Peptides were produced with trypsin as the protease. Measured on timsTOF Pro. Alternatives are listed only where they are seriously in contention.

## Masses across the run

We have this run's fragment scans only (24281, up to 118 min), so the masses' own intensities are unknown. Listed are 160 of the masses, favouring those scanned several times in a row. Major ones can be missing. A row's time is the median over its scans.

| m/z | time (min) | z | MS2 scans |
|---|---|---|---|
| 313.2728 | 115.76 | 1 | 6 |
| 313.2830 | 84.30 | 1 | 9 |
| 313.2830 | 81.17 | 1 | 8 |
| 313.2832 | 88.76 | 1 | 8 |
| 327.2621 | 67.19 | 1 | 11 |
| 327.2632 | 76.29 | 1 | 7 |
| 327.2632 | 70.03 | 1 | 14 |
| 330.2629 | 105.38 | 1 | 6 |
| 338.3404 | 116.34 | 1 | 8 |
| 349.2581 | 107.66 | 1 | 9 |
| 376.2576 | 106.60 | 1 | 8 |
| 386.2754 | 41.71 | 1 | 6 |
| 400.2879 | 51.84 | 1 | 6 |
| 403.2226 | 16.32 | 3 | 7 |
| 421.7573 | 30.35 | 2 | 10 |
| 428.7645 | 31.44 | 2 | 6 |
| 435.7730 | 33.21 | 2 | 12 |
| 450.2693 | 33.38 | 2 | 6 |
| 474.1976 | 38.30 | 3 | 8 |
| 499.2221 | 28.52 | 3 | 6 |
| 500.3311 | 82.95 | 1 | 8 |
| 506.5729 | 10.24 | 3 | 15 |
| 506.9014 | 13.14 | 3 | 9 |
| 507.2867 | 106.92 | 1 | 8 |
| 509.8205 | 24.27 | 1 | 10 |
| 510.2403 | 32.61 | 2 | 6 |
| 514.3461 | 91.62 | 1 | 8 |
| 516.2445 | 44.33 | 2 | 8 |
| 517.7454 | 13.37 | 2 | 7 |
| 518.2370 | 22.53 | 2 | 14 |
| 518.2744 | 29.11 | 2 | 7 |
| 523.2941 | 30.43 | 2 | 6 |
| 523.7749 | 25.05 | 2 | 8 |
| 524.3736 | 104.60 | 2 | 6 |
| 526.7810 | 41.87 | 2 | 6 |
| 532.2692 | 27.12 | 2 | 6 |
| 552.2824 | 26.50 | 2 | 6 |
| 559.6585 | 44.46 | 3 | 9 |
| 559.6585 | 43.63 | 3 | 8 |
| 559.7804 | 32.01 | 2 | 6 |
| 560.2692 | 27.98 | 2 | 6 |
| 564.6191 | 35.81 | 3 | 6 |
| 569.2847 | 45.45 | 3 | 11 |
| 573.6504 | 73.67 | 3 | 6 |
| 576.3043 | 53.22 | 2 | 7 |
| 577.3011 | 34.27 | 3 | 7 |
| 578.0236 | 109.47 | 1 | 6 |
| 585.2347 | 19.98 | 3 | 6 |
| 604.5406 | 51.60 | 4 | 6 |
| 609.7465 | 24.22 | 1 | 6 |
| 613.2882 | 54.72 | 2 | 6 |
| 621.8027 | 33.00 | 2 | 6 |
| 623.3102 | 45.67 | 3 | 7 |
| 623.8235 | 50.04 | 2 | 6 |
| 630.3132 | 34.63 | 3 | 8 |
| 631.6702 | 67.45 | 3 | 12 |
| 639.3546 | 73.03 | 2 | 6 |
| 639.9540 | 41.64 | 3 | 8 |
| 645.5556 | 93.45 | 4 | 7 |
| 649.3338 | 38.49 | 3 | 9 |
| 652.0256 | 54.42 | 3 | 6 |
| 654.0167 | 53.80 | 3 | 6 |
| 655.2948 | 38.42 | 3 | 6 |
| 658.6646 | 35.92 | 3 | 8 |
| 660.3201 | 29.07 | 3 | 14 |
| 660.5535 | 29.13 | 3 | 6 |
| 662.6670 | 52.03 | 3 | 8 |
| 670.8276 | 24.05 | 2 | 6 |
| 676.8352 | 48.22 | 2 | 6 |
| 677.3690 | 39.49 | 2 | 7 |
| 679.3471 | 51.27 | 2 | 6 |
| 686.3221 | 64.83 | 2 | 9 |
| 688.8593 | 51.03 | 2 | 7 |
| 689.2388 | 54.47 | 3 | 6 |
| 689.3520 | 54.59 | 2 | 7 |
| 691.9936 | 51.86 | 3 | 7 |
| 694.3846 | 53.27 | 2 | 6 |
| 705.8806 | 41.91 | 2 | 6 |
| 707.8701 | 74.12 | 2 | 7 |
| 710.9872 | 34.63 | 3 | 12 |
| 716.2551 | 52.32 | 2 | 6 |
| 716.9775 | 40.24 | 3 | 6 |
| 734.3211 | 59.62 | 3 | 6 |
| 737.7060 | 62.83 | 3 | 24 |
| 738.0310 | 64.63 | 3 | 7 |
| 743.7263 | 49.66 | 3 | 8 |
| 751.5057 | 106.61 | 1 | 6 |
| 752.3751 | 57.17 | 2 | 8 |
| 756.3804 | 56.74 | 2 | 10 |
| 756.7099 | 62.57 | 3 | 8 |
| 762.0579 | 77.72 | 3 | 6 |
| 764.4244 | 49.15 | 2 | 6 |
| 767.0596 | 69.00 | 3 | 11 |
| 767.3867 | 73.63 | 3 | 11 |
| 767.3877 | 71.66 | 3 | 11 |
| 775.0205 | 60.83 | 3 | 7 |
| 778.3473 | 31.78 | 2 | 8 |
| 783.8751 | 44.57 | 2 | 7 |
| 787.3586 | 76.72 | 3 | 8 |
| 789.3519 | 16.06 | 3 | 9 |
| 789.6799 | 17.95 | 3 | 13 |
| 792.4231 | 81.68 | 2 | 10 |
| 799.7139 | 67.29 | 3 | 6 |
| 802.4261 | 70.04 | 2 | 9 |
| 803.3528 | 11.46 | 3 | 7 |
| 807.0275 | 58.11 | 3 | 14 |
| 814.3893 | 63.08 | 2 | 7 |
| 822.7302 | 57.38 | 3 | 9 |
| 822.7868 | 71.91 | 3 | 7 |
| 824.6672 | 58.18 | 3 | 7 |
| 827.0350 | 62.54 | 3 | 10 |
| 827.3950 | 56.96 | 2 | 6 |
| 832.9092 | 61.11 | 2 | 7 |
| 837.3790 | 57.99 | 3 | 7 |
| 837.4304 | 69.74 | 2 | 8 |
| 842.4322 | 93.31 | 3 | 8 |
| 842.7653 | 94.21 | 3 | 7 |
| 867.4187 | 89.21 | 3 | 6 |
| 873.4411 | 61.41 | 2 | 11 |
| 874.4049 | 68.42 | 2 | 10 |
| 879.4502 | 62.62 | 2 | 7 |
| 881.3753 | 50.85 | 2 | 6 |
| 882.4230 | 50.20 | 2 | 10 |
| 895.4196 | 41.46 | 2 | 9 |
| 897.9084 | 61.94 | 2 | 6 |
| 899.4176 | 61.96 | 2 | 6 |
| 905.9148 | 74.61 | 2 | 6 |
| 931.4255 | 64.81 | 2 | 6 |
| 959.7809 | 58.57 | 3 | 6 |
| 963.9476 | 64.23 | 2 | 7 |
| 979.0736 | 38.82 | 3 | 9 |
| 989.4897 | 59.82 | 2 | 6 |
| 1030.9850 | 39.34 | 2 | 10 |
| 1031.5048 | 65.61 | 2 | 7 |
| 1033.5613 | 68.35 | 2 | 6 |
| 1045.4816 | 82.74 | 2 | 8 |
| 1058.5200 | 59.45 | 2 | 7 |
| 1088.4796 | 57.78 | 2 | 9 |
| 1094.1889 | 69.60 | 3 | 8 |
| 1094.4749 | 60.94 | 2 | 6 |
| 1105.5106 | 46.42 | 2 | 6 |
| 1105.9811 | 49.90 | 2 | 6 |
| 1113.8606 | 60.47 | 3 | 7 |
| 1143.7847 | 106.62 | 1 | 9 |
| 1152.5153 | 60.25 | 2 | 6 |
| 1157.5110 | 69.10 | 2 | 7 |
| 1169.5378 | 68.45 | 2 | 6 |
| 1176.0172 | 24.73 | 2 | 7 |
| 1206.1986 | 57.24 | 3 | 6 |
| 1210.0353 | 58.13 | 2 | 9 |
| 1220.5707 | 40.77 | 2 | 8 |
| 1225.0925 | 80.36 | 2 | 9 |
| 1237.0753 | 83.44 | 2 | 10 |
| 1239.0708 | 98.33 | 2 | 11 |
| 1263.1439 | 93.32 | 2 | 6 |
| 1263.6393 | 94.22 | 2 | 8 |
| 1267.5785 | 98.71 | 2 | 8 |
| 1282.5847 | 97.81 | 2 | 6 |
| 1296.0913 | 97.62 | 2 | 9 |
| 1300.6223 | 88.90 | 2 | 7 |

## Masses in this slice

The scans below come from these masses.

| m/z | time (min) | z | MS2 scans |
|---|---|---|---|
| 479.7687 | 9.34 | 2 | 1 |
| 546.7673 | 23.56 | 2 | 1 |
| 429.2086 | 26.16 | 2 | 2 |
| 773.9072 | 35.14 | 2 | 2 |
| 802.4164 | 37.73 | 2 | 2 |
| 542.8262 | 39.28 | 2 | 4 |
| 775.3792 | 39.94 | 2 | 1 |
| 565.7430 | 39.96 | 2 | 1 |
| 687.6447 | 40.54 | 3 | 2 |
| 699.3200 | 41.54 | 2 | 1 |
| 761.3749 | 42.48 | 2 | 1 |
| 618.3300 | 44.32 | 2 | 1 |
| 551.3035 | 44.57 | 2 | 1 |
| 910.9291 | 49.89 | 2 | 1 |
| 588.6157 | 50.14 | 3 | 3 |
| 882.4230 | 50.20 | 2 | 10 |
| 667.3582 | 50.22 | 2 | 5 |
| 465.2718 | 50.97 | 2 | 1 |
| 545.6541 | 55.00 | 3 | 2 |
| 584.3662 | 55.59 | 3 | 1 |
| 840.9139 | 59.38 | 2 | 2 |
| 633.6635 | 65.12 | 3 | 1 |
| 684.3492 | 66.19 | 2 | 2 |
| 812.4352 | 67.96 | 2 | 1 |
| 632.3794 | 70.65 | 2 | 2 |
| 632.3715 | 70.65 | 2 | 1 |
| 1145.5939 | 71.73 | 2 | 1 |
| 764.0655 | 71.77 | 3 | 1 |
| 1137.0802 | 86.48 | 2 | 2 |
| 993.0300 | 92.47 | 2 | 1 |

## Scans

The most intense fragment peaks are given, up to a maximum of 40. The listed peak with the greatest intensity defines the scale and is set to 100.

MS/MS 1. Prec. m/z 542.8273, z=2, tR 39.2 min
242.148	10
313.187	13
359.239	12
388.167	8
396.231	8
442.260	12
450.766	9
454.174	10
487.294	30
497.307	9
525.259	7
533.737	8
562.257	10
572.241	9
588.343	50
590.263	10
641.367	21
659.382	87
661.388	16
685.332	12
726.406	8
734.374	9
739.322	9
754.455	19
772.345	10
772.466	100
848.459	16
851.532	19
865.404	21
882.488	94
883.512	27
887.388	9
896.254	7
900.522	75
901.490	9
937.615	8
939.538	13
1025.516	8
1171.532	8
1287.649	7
Best match: AIQLATQAIR
P(correct): 99%
Could also be: -
Ion assignments: y7 (772.466), y6 (659.382), y8 (900.522), y5 (588.343), y4 (487.294), y6-H2O (641.367), y7-H2O (754.455), b3 (313.187), y3 (359.239), int(IQ) (242.148), b5 (497.307), y8 2+ (450.766), b7 (726.406)

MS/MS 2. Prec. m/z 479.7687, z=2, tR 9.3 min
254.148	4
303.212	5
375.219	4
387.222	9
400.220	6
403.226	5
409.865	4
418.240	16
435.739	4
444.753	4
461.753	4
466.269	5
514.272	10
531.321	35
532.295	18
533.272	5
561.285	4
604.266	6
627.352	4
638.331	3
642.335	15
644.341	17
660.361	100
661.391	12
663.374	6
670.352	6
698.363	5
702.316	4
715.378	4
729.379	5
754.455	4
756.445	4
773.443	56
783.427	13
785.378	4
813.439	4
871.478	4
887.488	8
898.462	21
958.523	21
Best match: ANIEIDRK
P(correct): 99%
Could also be: -
Ion assignments: y5 (660.361), y6 (773.443), y4 (531.321), precursor (958.523), y3 (418.240), y6 2+ (387.222), y7 (887.488), y2 (303.212), y7-NH3 2+ (435.739)

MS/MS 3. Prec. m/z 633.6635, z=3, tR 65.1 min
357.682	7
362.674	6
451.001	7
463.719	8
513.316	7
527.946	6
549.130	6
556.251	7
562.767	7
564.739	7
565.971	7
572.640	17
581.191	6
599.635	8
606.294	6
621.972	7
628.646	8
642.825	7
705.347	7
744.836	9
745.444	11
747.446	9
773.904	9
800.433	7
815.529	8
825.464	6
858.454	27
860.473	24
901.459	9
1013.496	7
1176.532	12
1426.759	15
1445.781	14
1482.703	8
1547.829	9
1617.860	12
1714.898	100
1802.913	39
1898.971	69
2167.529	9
Best match: PSPATTFSHLDATVVLSR
P(correct): 85%
Could also be: -
Ion assignments: y16 (1714.898), precursor (1898.971), y8 (860.473), y13 (1445.781), y15 (1617.860), y7 (745.444), y17 2+ (901.459), y14 2+ (773.904), b9 2+ (463.719), y15-H2O 2+ (800.433)

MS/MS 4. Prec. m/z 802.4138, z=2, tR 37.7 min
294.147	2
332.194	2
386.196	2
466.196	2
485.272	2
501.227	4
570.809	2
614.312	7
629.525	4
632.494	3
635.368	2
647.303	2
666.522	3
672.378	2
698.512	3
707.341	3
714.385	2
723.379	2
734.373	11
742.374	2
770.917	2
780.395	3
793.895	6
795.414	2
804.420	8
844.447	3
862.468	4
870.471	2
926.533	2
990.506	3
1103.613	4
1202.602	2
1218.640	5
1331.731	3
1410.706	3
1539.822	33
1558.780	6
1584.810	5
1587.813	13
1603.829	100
Best match: [Carbamidomethyl]-TNLDLQKPLETM[Oxidation]K
P(correct): 90%
Could also be: -
Ion assignments: precursor (1603.829), y6 (734.373), b5 (614.312), precursor-NH3 2+ (793.895), y10 (1218.640), y9 (1103.613), b4 (501.227), y7 (862.468), y11 (1331.731), y7-H2O (844.447), b7 (870.471), b3 (386.196), b6 (742.374), y12 2+ (723.379), y12-H2O 2+ (714.385), int(DLQK) (485.272), y2 (294.147), y8-CH4SO (926.533)

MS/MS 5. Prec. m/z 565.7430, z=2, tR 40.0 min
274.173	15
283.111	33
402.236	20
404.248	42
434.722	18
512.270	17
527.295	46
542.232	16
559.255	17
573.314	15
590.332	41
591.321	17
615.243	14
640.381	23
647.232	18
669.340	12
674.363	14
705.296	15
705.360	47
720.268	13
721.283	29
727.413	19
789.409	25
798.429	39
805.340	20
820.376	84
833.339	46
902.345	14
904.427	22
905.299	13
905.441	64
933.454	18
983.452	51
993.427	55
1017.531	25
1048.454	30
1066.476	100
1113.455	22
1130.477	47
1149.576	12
Best match: M[Oxidation]YDDWGLSK
P(correct): 99%
Could also be: -
Ion assignments: y8 (983.452), y6 (705.360), y4 (404.248), y5 (590.332), a2 (283.111), b6-CH4SO (720.268)

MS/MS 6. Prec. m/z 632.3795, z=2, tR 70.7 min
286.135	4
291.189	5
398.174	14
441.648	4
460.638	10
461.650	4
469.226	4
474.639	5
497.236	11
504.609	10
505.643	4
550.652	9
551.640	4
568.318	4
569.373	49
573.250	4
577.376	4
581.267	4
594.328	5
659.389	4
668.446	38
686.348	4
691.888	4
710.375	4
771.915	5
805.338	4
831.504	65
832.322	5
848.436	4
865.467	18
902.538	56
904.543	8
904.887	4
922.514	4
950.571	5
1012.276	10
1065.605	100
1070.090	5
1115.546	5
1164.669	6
Best match: VVYAYVPALIR
P(correct): 99%
Could also be: -
Ion assignments: y9 (1065.605), y7 (831.504), y8 (902.538), y5 (569.373), y6 (668.446), int(VYAY) (497.236), y10 (1164.669)

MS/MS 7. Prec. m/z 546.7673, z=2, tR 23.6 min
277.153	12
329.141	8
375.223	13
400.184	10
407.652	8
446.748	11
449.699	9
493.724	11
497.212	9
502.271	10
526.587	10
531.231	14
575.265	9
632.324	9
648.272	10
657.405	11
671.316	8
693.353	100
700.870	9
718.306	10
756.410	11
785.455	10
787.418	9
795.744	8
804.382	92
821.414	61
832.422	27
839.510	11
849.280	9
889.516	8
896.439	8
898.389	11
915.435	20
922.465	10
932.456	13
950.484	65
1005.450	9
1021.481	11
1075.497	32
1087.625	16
Best match: AAEQFGNIDK
P(correct): 90%
Could also be: -
Ion assignments: y6 (693.353), y7-NH3 (804.382), y7 (821.414), y3 (375.223), y8-H2O (932.456), y9 (1021.481), b7 (718.306), b4 (400.184)

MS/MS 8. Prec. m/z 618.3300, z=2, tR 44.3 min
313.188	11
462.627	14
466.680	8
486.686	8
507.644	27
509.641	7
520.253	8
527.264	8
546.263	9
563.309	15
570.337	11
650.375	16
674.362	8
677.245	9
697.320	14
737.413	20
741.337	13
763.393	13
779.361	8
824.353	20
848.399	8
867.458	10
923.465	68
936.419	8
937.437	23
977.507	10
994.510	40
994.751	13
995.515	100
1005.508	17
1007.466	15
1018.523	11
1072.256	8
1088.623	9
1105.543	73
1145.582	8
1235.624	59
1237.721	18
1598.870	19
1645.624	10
Best match: LQAGESFATLAK
P(correct): 85%
Could also be: -
Ion assignments: y11-NH3 (1105.543), y9 (923.465), y10 (994.510), y7 (737.413), y6 (650.375), b10 (1018.523), b3 (313.188), y10-NH3 (977.507)

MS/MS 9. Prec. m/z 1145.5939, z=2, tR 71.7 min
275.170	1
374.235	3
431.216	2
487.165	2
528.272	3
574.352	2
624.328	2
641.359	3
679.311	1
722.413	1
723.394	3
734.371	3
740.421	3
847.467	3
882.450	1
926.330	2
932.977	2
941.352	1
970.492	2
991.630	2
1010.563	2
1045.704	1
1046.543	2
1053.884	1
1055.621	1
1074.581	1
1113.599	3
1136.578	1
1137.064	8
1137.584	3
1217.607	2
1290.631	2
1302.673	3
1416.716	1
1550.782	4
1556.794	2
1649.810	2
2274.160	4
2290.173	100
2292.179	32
Best match: QATGAVLVTM[Oxidation]GGNQVLC[Carbamidomethyl]TVVGAK
P(correct): 90%
Could also be: -
Ion assignments: precursor (2290.173), precursor-NH3 2+ (1137.064), y15 (1550.782), b8 (740.421), b6 (528.272), b8-NH3 (723.394), y4 (374.235), y13 (1302.673), b7 (641.359), y7 (734.371), y8 (847.467), b7-NH3 (624.328), y16 (1649.810), b10-H2O (970.492), b16 (1556.794), y6 (574.352), y10 (1074.581), y3 (275.170), precursor-H2O 2+ (1136.578), b8-H2O (722.413)

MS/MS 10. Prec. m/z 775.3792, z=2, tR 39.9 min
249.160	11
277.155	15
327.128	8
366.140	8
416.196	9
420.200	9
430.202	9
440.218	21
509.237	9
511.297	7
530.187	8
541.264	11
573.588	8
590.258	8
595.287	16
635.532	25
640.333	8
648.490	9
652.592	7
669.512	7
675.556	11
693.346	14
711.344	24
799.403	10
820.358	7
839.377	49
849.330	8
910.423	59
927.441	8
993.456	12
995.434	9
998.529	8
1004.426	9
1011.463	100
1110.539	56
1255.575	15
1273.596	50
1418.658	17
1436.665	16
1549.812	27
Best match: IYYVTAENYNTAK
P(correct): 99%
Could also be: -
Ion assignments: y9 (1011.463), y8 (910.423), y10 (1110.539), y11 (1273.596), y7 (839.377), b3 (440.218), y12-H2O (1418.658), y12 (1436.665), b2 (277.155), y11-H2O (1255.575), y9-H2O (993.456), a2 (249.160), y7 2+ (420.200), b5 (640.333)

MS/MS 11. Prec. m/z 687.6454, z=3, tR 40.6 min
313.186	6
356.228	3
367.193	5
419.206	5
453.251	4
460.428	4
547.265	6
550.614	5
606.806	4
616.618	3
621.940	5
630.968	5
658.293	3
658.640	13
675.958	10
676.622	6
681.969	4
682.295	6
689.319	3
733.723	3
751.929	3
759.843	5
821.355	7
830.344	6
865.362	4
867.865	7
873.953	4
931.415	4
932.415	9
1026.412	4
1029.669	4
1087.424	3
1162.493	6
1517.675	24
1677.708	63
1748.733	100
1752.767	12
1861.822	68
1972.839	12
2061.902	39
Best match: AQLAC[Carbamidomethyl]GNLAHGFAAC[Carbamidomethyl]GAEDK
P(correct): 90%
Could also be: -
Ion assignments: y17 (1748.733), y18 (1861.822), y16 (1677.708), y15 (1517.675), y19-NH3 (1972.839), b11 2+ (547.265), y16-H2O 2+ (830.344), y11 (1162.493), b3 (313.186), b4-NH3 (367.193), precursor-NH3 3+ (681.969), y18 2+ (931.415)

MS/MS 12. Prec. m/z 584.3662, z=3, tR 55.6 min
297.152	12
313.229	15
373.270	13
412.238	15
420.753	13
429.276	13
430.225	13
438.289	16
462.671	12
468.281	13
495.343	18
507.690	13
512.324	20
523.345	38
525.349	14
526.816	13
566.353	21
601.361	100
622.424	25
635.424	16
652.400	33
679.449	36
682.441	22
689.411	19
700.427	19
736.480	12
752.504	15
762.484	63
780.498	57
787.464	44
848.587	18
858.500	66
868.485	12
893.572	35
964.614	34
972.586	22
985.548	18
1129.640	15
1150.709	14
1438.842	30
Best match: KAIPLVGTIASVATGKPK
P(correct): 99%
Could also be: -
Ion assignments: y6 (601.361), y9 (858.500), b8-H2O (762.484), b8 (780.498), y8 (787.464), b7 (679.449), b9 (893.572), b10 (964.614), y15 (1438.842), b6 (622.424), y5-H2O (512.324), y7 (700.427), b9-H2O 2+ (438.289), y12 (1129.640), b3 (313.229), b12 (1150.709), y4 (429.276), int(PLVGT) (468.281), y9-H2O 2+ (420.753)

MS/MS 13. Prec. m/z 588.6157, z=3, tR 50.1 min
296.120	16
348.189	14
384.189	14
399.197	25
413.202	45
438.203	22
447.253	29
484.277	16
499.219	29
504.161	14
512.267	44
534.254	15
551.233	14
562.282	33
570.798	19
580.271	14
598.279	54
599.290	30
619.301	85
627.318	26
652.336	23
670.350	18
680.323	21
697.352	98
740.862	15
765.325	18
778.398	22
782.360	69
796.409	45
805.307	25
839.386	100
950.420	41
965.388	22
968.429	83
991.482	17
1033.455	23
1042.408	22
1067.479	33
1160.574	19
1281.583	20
Best match: VANPTDVVEGYGDVSNK
P(correct): 99%
Could also be: -
Ion assignments: y8 (839.386), b7 (697.352), y6 (619.301), y9 (968.429), y7 (782.360), b6 (598.279), int(PTDV) (413.202), b8 (796.409), int(PTDVV) (512.267), y9-H2O (950.420), y5 (562.282), y4 (447.253), b8-H2O (778.398), b7-NH3 (680.323), y12 (1281.583), y10 2+ (534.254), b6-H2O (580.271), y3 (348.189), int(ANPT) (384.189)

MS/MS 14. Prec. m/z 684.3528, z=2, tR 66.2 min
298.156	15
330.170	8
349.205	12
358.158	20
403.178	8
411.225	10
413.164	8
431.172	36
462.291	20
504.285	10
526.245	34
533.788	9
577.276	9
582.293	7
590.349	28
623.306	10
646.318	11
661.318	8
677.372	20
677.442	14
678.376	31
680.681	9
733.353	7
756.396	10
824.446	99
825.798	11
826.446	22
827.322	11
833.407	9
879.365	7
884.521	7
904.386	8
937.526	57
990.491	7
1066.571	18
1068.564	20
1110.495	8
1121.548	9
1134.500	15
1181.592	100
Best match: SVDELFSQITTK
P(correct): 99%
Could also be: -
Ion assignments: y10 (1181.592), y7 (824.446), y8 (937.526), b4 (431.172), b5-H2O (526.245), y5 (590.349), int(DEL) (358.158), y6 (677.372), y4 (462.291), y9 (1066.571), y3 (349.205), y9 2+ (533.788), a4 (403.178), b4-H2O (413.164), y10-H2O 2+ (582.293)

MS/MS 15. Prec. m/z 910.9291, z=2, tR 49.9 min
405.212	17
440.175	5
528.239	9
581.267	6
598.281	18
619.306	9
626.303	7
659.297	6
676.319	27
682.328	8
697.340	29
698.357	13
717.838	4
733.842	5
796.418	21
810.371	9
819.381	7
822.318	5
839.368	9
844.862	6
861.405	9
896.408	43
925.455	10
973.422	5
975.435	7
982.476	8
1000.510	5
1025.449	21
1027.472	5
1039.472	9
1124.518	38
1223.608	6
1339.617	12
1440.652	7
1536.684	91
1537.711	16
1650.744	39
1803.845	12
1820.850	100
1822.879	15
Best match: VANPTDVVEGYGD[Carbamidomethyl]VSNK
P(correct): 50%
Could also be: VANPTDVVEGYGDVSNK[Carbamidomethyl] (prob. 15%)
Localization is not certain.
Ion assignments for the leading candidate: precursor (1820.850), y8 (896.408), y15 (1650.744), y10 (1124.518), b7 (697.340), y6 (676.319), y9 (1025.449), b8 (796.418), b6 (598.281), b9 (925.455), y16 2+ (861.405), y5 (619.306), b10 (982.476), b6-NH3 (581.267), y6-NH3 (659.297), y11 (1223.608)

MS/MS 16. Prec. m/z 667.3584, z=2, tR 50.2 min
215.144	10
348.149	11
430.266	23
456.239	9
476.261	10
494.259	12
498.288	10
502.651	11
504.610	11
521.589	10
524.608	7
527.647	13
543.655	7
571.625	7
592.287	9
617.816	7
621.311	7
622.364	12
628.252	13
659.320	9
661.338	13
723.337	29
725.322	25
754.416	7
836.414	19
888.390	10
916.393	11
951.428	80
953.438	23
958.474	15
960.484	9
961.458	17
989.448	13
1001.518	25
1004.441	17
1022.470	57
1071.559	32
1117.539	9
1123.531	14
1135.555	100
Best match: VVLADINDSM[Oxidation]LK
P(correct): 99%
Could also be: -
Ion assignments: y10 (1135.555), y8 (951.428), y9 (1022.470), y10-CH4SO (1071.559), y6 (723.337), y7 (836.414), y9-CH4SO (958.474), y4 (494.259), b5 (498.288), y10-H2O (1117.539), y11 2+ (617.816)

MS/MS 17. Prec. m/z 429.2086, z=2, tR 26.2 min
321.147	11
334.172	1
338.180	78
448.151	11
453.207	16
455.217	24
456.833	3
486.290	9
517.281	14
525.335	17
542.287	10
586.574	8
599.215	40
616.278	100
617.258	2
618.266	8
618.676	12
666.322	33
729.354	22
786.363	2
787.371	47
Best match: AGLYDYR
P(correct): 99%
Could also be: -
Ion assignments: y2 (338.180), y5 (729.354), y3 (453.207), int(GLY) (334.172)

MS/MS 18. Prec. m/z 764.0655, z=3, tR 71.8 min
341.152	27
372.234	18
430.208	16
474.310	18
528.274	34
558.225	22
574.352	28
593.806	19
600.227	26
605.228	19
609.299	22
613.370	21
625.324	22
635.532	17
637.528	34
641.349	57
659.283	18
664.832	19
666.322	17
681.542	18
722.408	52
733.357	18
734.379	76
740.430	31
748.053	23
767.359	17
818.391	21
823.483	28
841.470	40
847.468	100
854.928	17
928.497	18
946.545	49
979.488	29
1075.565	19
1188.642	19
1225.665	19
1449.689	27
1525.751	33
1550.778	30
The same neutral mass as scan 9, at another charge and at about the same time. Shared peaks include that scan's b6, b7, b8, y6, y7, y8 and y15.
Best match: QATGAVLVTM[Oxidation]GGNQVLC[Carbamidomethyl]TVVGAK
P(correct): 90%
Could also be: -
Ion assignments: y8 (847.468), y7 (734.379), b7 (641.349), b8-H2O (722.408), y9 (946.545), b9 (841.470), b6 (528.274), b8 (740.430), y15 (1550.778), y6 (574.352), b9-H2O (823.483), b4-NH3 (341.152), y11 (1188.642), y15-NH3 2+ (767.359)

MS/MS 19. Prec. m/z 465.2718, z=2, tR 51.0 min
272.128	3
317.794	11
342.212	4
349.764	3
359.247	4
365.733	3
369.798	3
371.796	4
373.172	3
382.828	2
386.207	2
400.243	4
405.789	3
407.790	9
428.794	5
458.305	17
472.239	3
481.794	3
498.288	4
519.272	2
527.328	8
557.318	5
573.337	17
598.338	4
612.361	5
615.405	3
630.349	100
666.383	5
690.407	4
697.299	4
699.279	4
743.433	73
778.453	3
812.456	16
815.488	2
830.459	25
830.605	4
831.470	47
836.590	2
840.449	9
Best match: VSIGDVLAR
P(correct): 99%
Could also be: -
Ion assignments: y6 (630.349), y7 (743.433), y8 (830.459), y4 (458.305), y5 (573.337), y8-H2O (812.456), b7-H2O (666.383), y3-NH3 (342.212), y3 (359.247), b5 (472.239), int(SIGD) (373.172)

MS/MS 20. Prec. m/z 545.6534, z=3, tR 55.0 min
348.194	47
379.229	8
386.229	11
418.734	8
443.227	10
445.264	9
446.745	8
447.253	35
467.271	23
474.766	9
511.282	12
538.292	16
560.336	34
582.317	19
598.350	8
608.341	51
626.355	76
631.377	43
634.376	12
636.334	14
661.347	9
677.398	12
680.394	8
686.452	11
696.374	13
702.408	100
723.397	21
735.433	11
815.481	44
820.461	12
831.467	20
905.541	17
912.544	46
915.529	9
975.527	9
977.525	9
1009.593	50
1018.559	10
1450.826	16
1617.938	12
Best match: ALDKPTPPLAAIVGGSK
P(correct): 99%
Could also be: -
Ion assignments: y8 (702.408), b6 (626.355), b6-H2O (608.341), y11 (1009.593), y4 (348.194), y10 (912.544), y9 (815.481), y7 (631.377), y5 (447.253), y6 (560.336), b9 2+ (467.271), b7 (723.397), y15 (1450.826), b8 (820.461), b9-H2O (915.529), a6 (598.350), int(PPLA) (379.229)

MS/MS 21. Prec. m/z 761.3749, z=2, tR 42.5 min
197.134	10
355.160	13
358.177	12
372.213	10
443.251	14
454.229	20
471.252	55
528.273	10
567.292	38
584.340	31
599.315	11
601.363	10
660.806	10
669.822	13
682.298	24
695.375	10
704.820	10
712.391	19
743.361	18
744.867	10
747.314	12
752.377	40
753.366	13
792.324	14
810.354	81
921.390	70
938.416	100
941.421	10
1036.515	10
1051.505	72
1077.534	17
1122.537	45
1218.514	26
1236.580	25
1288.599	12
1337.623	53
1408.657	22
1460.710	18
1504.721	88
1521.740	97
Best match: IATNAIQGADFDASK
P(correct): 99%
Could also be: -
Ion assignments: y9 (938.416), precursor (1521.740), y8 (810.354), y10 (1051.505), y9-NH3 (921.390), b5 (471.252), y13 (1337.623), y11 (1122.537), precursor-H2O 2+ (752.377), b6 (584.340), y12 (1236.580), y6 (682.298), y14 (1408.657), b5-NH3 (454.229), b7 (712.391), b13 (1288.599), y13-NH3 2+ (660.806), y14 2+ (704.820), b7-NH3 (695.375)

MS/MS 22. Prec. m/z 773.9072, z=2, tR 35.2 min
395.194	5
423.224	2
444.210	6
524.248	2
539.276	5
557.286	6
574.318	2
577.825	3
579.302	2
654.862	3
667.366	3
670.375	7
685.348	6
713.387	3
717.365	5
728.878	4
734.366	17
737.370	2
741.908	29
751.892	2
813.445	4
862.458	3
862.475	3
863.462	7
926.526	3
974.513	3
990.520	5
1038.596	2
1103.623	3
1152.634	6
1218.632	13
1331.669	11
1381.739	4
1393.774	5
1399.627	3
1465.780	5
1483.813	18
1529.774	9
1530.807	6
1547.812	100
Against scan 4, the neutral mass is about 57.01 Da lighter. Recurring here: that scan's y6, y7, y9 and y10. Shifted by that mass: that scan's b4 to 444.210, b5 to 557.286, b6 to 685.348, b7 to 813.445.
Best match: TNLDLQKPLETM[Oxidation]K
P(correct): 99%
Could also be: -
Ion assignments: precursor-CH4SO 2+ (741.908), y6 (734.366), y10 (1218.632), y6-CH4SO (670.375), b5 (557.286), b6 (685.348), b10 (1152.634), b4 (444.210), y8 (990.520), b5-H2O (539.276), y3 (395.194), b7 (813.445), y9 (1103.623), y8-CH4SO (926.526), y7 (862.475), y4 (524.248), y7-NH3 2+ (423.224)

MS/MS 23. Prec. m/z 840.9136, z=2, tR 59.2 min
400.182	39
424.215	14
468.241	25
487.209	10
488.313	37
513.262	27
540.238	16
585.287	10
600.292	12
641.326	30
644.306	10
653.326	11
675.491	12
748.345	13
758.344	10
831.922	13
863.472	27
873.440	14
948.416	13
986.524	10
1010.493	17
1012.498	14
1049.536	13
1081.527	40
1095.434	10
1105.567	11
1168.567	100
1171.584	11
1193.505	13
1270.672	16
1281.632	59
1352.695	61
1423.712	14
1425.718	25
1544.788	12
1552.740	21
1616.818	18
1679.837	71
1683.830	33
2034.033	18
Best match: GAEAALSAM[Oxidation]EM[Oxidation]VSLLR
P(correct): 99%
Could also be: -
Ion assignments: y10 (1168.567), y12 (1352.695), y11 (1281.632), y9 (1081.527), b5 (400.182), y4 (488.313), y11 2+ (641.326), b6 (513.262), y7 (863.472), y14 (1552.740), y8 (1010.493), y13 (1423.712), b12 (1193.505), b7 (600.292), b8-H2O (653.326)

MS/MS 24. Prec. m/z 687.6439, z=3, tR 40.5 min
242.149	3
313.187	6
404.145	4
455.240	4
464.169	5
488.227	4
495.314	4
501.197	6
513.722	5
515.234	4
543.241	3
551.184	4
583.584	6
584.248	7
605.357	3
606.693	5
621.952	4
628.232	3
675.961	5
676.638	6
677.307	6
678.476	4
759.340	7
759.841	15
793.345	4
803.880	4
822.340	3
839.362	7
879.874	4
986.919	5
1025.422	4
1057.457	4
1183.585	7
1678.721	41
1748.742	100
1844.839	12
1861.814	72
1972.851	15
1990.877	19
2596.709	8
The same precursor as scan 11 and at about the same time. Recurring here: scan 11's b3, y17 and y18.
Best match: AQLAC[Carbamidomethyl]GNLAHGFAAC[Carbamidomethyl]GAEDK
P(correct): 90%
Could also be: -
Ion assignments: y17 (1748.742), y18 (1861.814), y19-NH3 (1972.851), y18-NH3 (1844.839), y16 2+ (839.362), y15 2+ (759.340), b6-NH3 (584.248), y17 3+ (583.584), b3 (313.187), y19-NH3 2+ (986.919), y10 (1025.422), int(QL) (242.149)

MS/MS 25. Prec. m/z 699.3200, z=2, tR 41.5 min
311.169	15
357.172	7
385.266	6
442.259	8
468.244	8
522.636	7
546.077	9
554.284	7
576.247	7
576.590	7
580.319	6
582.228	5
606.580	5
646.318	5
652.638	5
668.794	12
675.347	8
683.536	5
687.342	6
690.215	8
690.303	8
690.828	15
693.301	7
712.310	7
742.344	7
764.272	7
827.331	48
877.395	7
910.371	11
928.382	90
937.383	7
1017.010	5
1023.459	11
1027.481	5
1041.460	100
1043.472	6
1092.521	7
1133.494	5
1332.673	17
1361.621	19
Best match: EAGVLTDDEFSSK
P(correct): 90%
Could also be: -
Ion assignments: y9 (1041.460), y8 (928.382), y7 (827.331), y9-H2O (1023.459), y8-H2O (910.371), y4 (468.244), precursor-H2O 2+ (690.303), y6 (712.310), b4 (357.172)

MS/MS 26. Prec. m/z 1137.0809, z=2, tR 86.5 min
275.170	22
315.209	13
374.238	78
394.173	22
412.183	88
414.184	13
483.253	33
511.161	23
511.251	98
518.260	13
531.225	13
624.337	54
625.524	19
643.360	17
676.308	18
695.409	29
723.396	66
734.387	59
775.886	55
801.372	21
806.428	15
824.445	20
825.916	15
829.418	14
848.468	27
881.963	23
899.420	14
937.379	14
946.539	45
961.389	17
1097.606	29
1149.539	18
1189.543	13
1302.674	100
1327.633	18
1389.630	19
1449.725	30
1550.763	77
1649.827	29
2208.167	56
Relative to scan 9, the neutral mass is about 17.03 Da lighter. Shared peaks include scan 9's y3, y4, y7, y13, y15 and y16. Moved by the same mass: that scan's b6 to 511.251, b7 to 624.337, b8 to 723.396.
Best match: [Gln->pyro-Glu]-QATGAVLVTM[Oxidation]GGNQVLC[Carbamidomethyl]TVVGAK
P(correct): 90%
Could also be: -
Ion assignments: y13 (1302.674), b6 (511.251), b5 (412.183), y4 (374.238), y15 (1550.763), b8 (723.396), y7 (734.387), y15 2+ (775.886), b7 (624.337), y9 (946.539), a6 (483.253), y14 (1449.725), y16 (1649.827), a8 (695.409), y17 2+ (881.963), y3 (275.170), b5-H2O (394.173), b9 (824.445), b14 (1327.633), b9-H2O (806.428)

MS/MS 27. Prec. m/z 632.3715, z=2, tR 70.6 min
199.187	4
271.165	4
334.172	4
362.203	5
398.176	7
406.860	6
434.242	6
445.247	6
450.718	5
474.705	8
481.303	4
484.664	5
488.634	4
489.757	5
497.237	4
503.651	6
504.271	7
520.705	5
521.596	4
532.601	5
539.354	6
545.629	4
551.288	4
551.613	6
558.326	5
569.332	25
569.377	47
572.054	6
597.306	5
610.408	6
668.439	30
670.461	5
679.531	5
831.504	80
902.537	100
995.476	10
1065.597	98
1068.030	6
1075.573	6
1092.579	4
The same precursor as scan 6 and at about the same time. Recurring here: scan 6's y5, y6, y7, y8 and y9.
Best match: VVYAYVPALIR
P(correct): 99%
Could also be: -
Ion assignments: y8 (902.537), y9 (1065.597), y7 (831.504), y5 (569.377), y6 (668.439), b3 (362.203), int(VYAY) (497.237), int(VYA) (334.172)

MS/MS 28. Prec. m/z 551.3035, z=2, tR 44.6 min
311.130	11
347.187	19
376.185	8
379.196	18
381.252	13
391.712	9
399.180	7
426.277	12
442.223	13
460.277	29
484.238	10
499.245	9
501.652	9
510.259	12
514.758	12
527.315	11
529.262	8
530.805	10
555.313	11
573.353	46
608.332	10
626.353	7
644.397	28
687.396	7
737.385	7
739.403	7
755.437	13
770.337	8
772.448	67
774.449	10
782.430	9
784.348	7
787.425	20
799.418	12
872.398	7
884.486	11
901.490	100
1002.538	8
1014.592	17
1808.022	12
Best match: SLEQAIIEAK
P(correct): 99%
Could also be: -
Ion assignments: y8 (901.490), y7 (772.448), y5 (573.353), y4 (460.277), y6 (644.397), y3 (347.187), y9 (1014.592), b7 (755.437), b8 (884.486), b5 (529.262)

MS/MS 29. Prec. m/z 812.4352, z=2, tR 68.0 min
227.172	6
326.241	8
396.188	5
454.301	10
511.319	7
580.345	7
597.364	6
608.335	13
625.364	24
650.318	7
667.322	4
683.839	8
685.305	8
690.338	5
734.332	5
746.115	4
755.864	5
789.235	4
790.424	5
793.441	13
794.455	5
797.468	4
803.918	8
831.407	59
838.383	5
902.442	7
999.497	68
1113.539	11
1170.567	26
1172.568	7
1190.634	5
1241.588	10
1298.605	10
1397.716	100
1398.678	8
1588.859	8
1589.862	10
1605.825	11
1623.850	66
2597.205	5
Best match: IIVGAGNPAPWNTWK
P(correct): 99%
Could also be: -
Ion assignments: y13 (1397.716), y8 (999.497), precursor (1623.850), y6 (831.407), y10 (1170.567), b7 (625.364), b7-NH3 (608.335), b9 (793.441), y9 (1113.539), y11 (1241.588), b5 (454.301), y12 (1298.605), precursor-NH3 2+ (803.918), int(PWNTW) (685.305), b3 (326.241), y7 (902.442), b6 (511.319), a7 (597.364), b2 (227.172), b12 (1190.634), y13-H2O 2+ (690.338)

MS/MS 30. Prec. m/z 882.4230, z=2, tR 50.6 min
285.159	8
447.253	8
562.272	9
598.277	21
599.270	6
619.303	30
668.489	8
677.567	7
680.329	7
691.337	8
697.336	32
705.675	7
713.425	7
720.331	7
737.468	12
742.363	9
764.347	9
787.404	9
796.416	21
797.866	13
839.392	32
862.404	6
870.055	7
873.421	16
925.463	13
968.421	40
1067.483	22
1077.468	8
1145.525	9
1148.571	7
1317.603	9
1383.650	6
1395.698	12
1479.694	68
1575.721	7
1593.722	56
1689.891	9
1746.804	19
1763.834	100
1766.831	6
The same neutral mass as scan 13, at another charge and at about the same time. The peaks in common include that scan's b6, b7, b8, y4, y5, y6, y8 and y9.
Best match: VANPTDVVEGYGDVSNK
P(correct): 99%
Could also be: -
Ion assignments: precursor (1763.834), y14 (1479.694), y15 (1593.722), y9 (968.421), b7 (697.336), y8 (839.392), y6 (619.303), y10 (1067.483), b6 (598.277), b8 (796.416), precursor-H2O 2+ (873.421), b9 (925.463), b13 (1317.603), y5 (562.272), b11 (1145.525), y7-H2O (764.347), b3 (285.159), y4 (447.253), b7-NH3 (680.329), y15-H2O (1575.721), y11-H2O (1148.571)

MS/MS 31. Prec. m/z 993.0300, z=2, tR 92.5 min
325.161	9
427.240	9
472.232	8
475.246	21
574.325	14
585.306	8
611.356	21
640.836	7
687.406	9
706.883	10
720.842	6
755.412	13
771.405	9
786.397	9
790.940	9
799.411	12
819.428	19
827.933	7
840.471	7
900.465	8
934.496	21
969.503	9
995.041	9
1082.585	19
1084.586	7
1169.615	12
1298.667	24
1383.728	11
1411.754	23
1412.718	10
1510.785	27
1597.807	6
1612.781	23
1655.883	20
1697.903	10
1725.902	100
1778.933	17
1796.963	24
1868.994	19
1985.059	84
Best match: ARQAAITQEISEIVSGAAAV
P(correct): 99%
Could also be: -
Ion assignments: b17 (1725.902), precursor (1985.059), b18 (1796.963), b12 (1298.667), b13 (1411.754), b19 2+ (934.496), y6 (475.246), b6 (611.356), b16-NH3 2+ (819.428), b10 (1082.585), b18-H2O (1778.933), y7 (574.325), b11 (1169.615), a17 (1697.903), y8 (687.406), b4 (427.240), b9 (969.503), b11 2+ (585.306), b8 (840.471), b12-H2O 2+ (640.836), b16 2+ (827.933)

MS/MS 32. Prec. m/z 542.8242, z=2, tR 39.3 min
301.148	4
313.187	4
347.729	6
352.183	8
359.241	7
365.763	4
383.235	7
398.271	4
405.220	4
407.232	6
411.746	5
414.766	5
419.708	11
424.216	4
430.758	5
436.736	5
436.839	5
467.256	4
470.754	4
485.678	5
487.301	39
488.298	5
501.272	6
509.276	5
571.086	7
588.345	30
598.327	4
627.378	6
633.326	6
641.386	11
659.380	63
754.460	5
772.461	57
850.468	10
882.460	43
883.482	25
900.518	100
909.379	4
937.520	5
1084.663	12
Same precursor as scan 1 and at about the same time. The peaks in common include scan 1's b3, y3, y4, y5, y6, y7 and y8.
Best match: AIQLATQAIR
P(correct): 99%
Could also be: -
Ion assignments: y8 (900.518), y6 (659.380), y7 (772.461), y4 (487.301), y5 (588.345), y8-NH3 (883.482), y3 (359.241), y7-H2O (754.460), int(ATQ) (301.148), b3 (313.187)

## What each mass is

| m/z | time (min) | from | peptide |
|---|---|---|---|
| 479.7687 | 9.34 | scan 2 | ANIEIDRK |
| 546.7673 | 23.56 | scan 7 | AAEQFGNIDK |
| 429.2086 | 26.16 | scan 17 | AGLYDYR |
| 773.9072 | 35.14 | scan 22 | TNLDLQKPLETM[Oxidation]K |
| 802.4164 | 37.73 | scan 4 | [Carbamidomethyl]-TNLDLQKPLETM[Oxidation]K |
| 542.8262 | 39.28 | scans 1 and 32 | AIQLATQAIR |
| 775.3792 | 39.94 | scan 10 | IYYVTAENYNTAK |
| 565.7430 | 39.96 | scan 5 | M[Oxidation]YDDWGLSK |
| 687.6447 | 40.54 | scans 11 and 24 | AQLAC[Carbamidomethyl]GNLAHGFAAC[Carbamidomethyl]GAEDK |
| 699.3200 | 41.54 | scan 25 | EAGVLTDDEFSSK |
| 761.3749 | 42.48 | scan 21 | IATNAIQGADFDASK |
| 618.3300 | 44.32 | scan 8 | LQAGESFATLAK |
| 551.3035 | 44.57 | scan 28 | SLEQAIIEAK |
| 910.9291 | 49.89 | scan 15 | VANPTDVVEGYGD[Carbamidomethyl]VSNK (only a guess) |
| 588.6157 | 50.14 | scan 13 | VANPTDVVEGYGDVSNK |
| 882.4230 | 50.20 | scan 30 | VANPTDVVEGYGDVSNK |
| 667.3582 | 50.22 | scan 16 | VVLADINDSM[Oxidation]LK |
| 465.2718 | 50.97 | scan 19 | VSIGDVLAR |
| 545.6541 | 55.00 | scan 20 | ALDKPTPPLAAIVGGSK |
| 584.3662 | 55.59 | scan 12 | KAIPLVGTIASVATGKPK |
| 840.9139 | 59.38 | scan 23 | GAEAALSAM[Oxidation]EM[Oxidation]VSLLR |
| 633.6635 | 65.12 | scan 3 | PSPATTFSHLDATVVLSR |
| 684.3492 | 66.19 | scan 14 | SVDELFSQITTK |
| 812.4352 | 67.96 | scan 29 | IIVGAGNPAPWNTWK |
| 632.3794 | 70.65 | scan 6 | VVYAYVPALIR |
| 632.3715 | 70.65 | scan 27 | VVYAYVPALIR |
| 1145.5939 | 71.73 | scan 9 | QATGAVLVTM[Oxidation]GGNQVLC[Carbamidomethyl]TVVGAK |
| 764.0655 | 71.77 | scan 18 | QATGAVLVTM[Oxidation]GGNQVLC[Carbamidomethyl]TVVGAK |
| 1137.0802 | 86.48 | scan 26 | [Gln->pyro-Glu]-QATGAVLVTM[Oxidation]GGNQVLC[Carbamidomethyl]TVVGAK |
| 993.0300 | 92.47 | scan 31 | ARQAAITQEISEIVSGAAAV |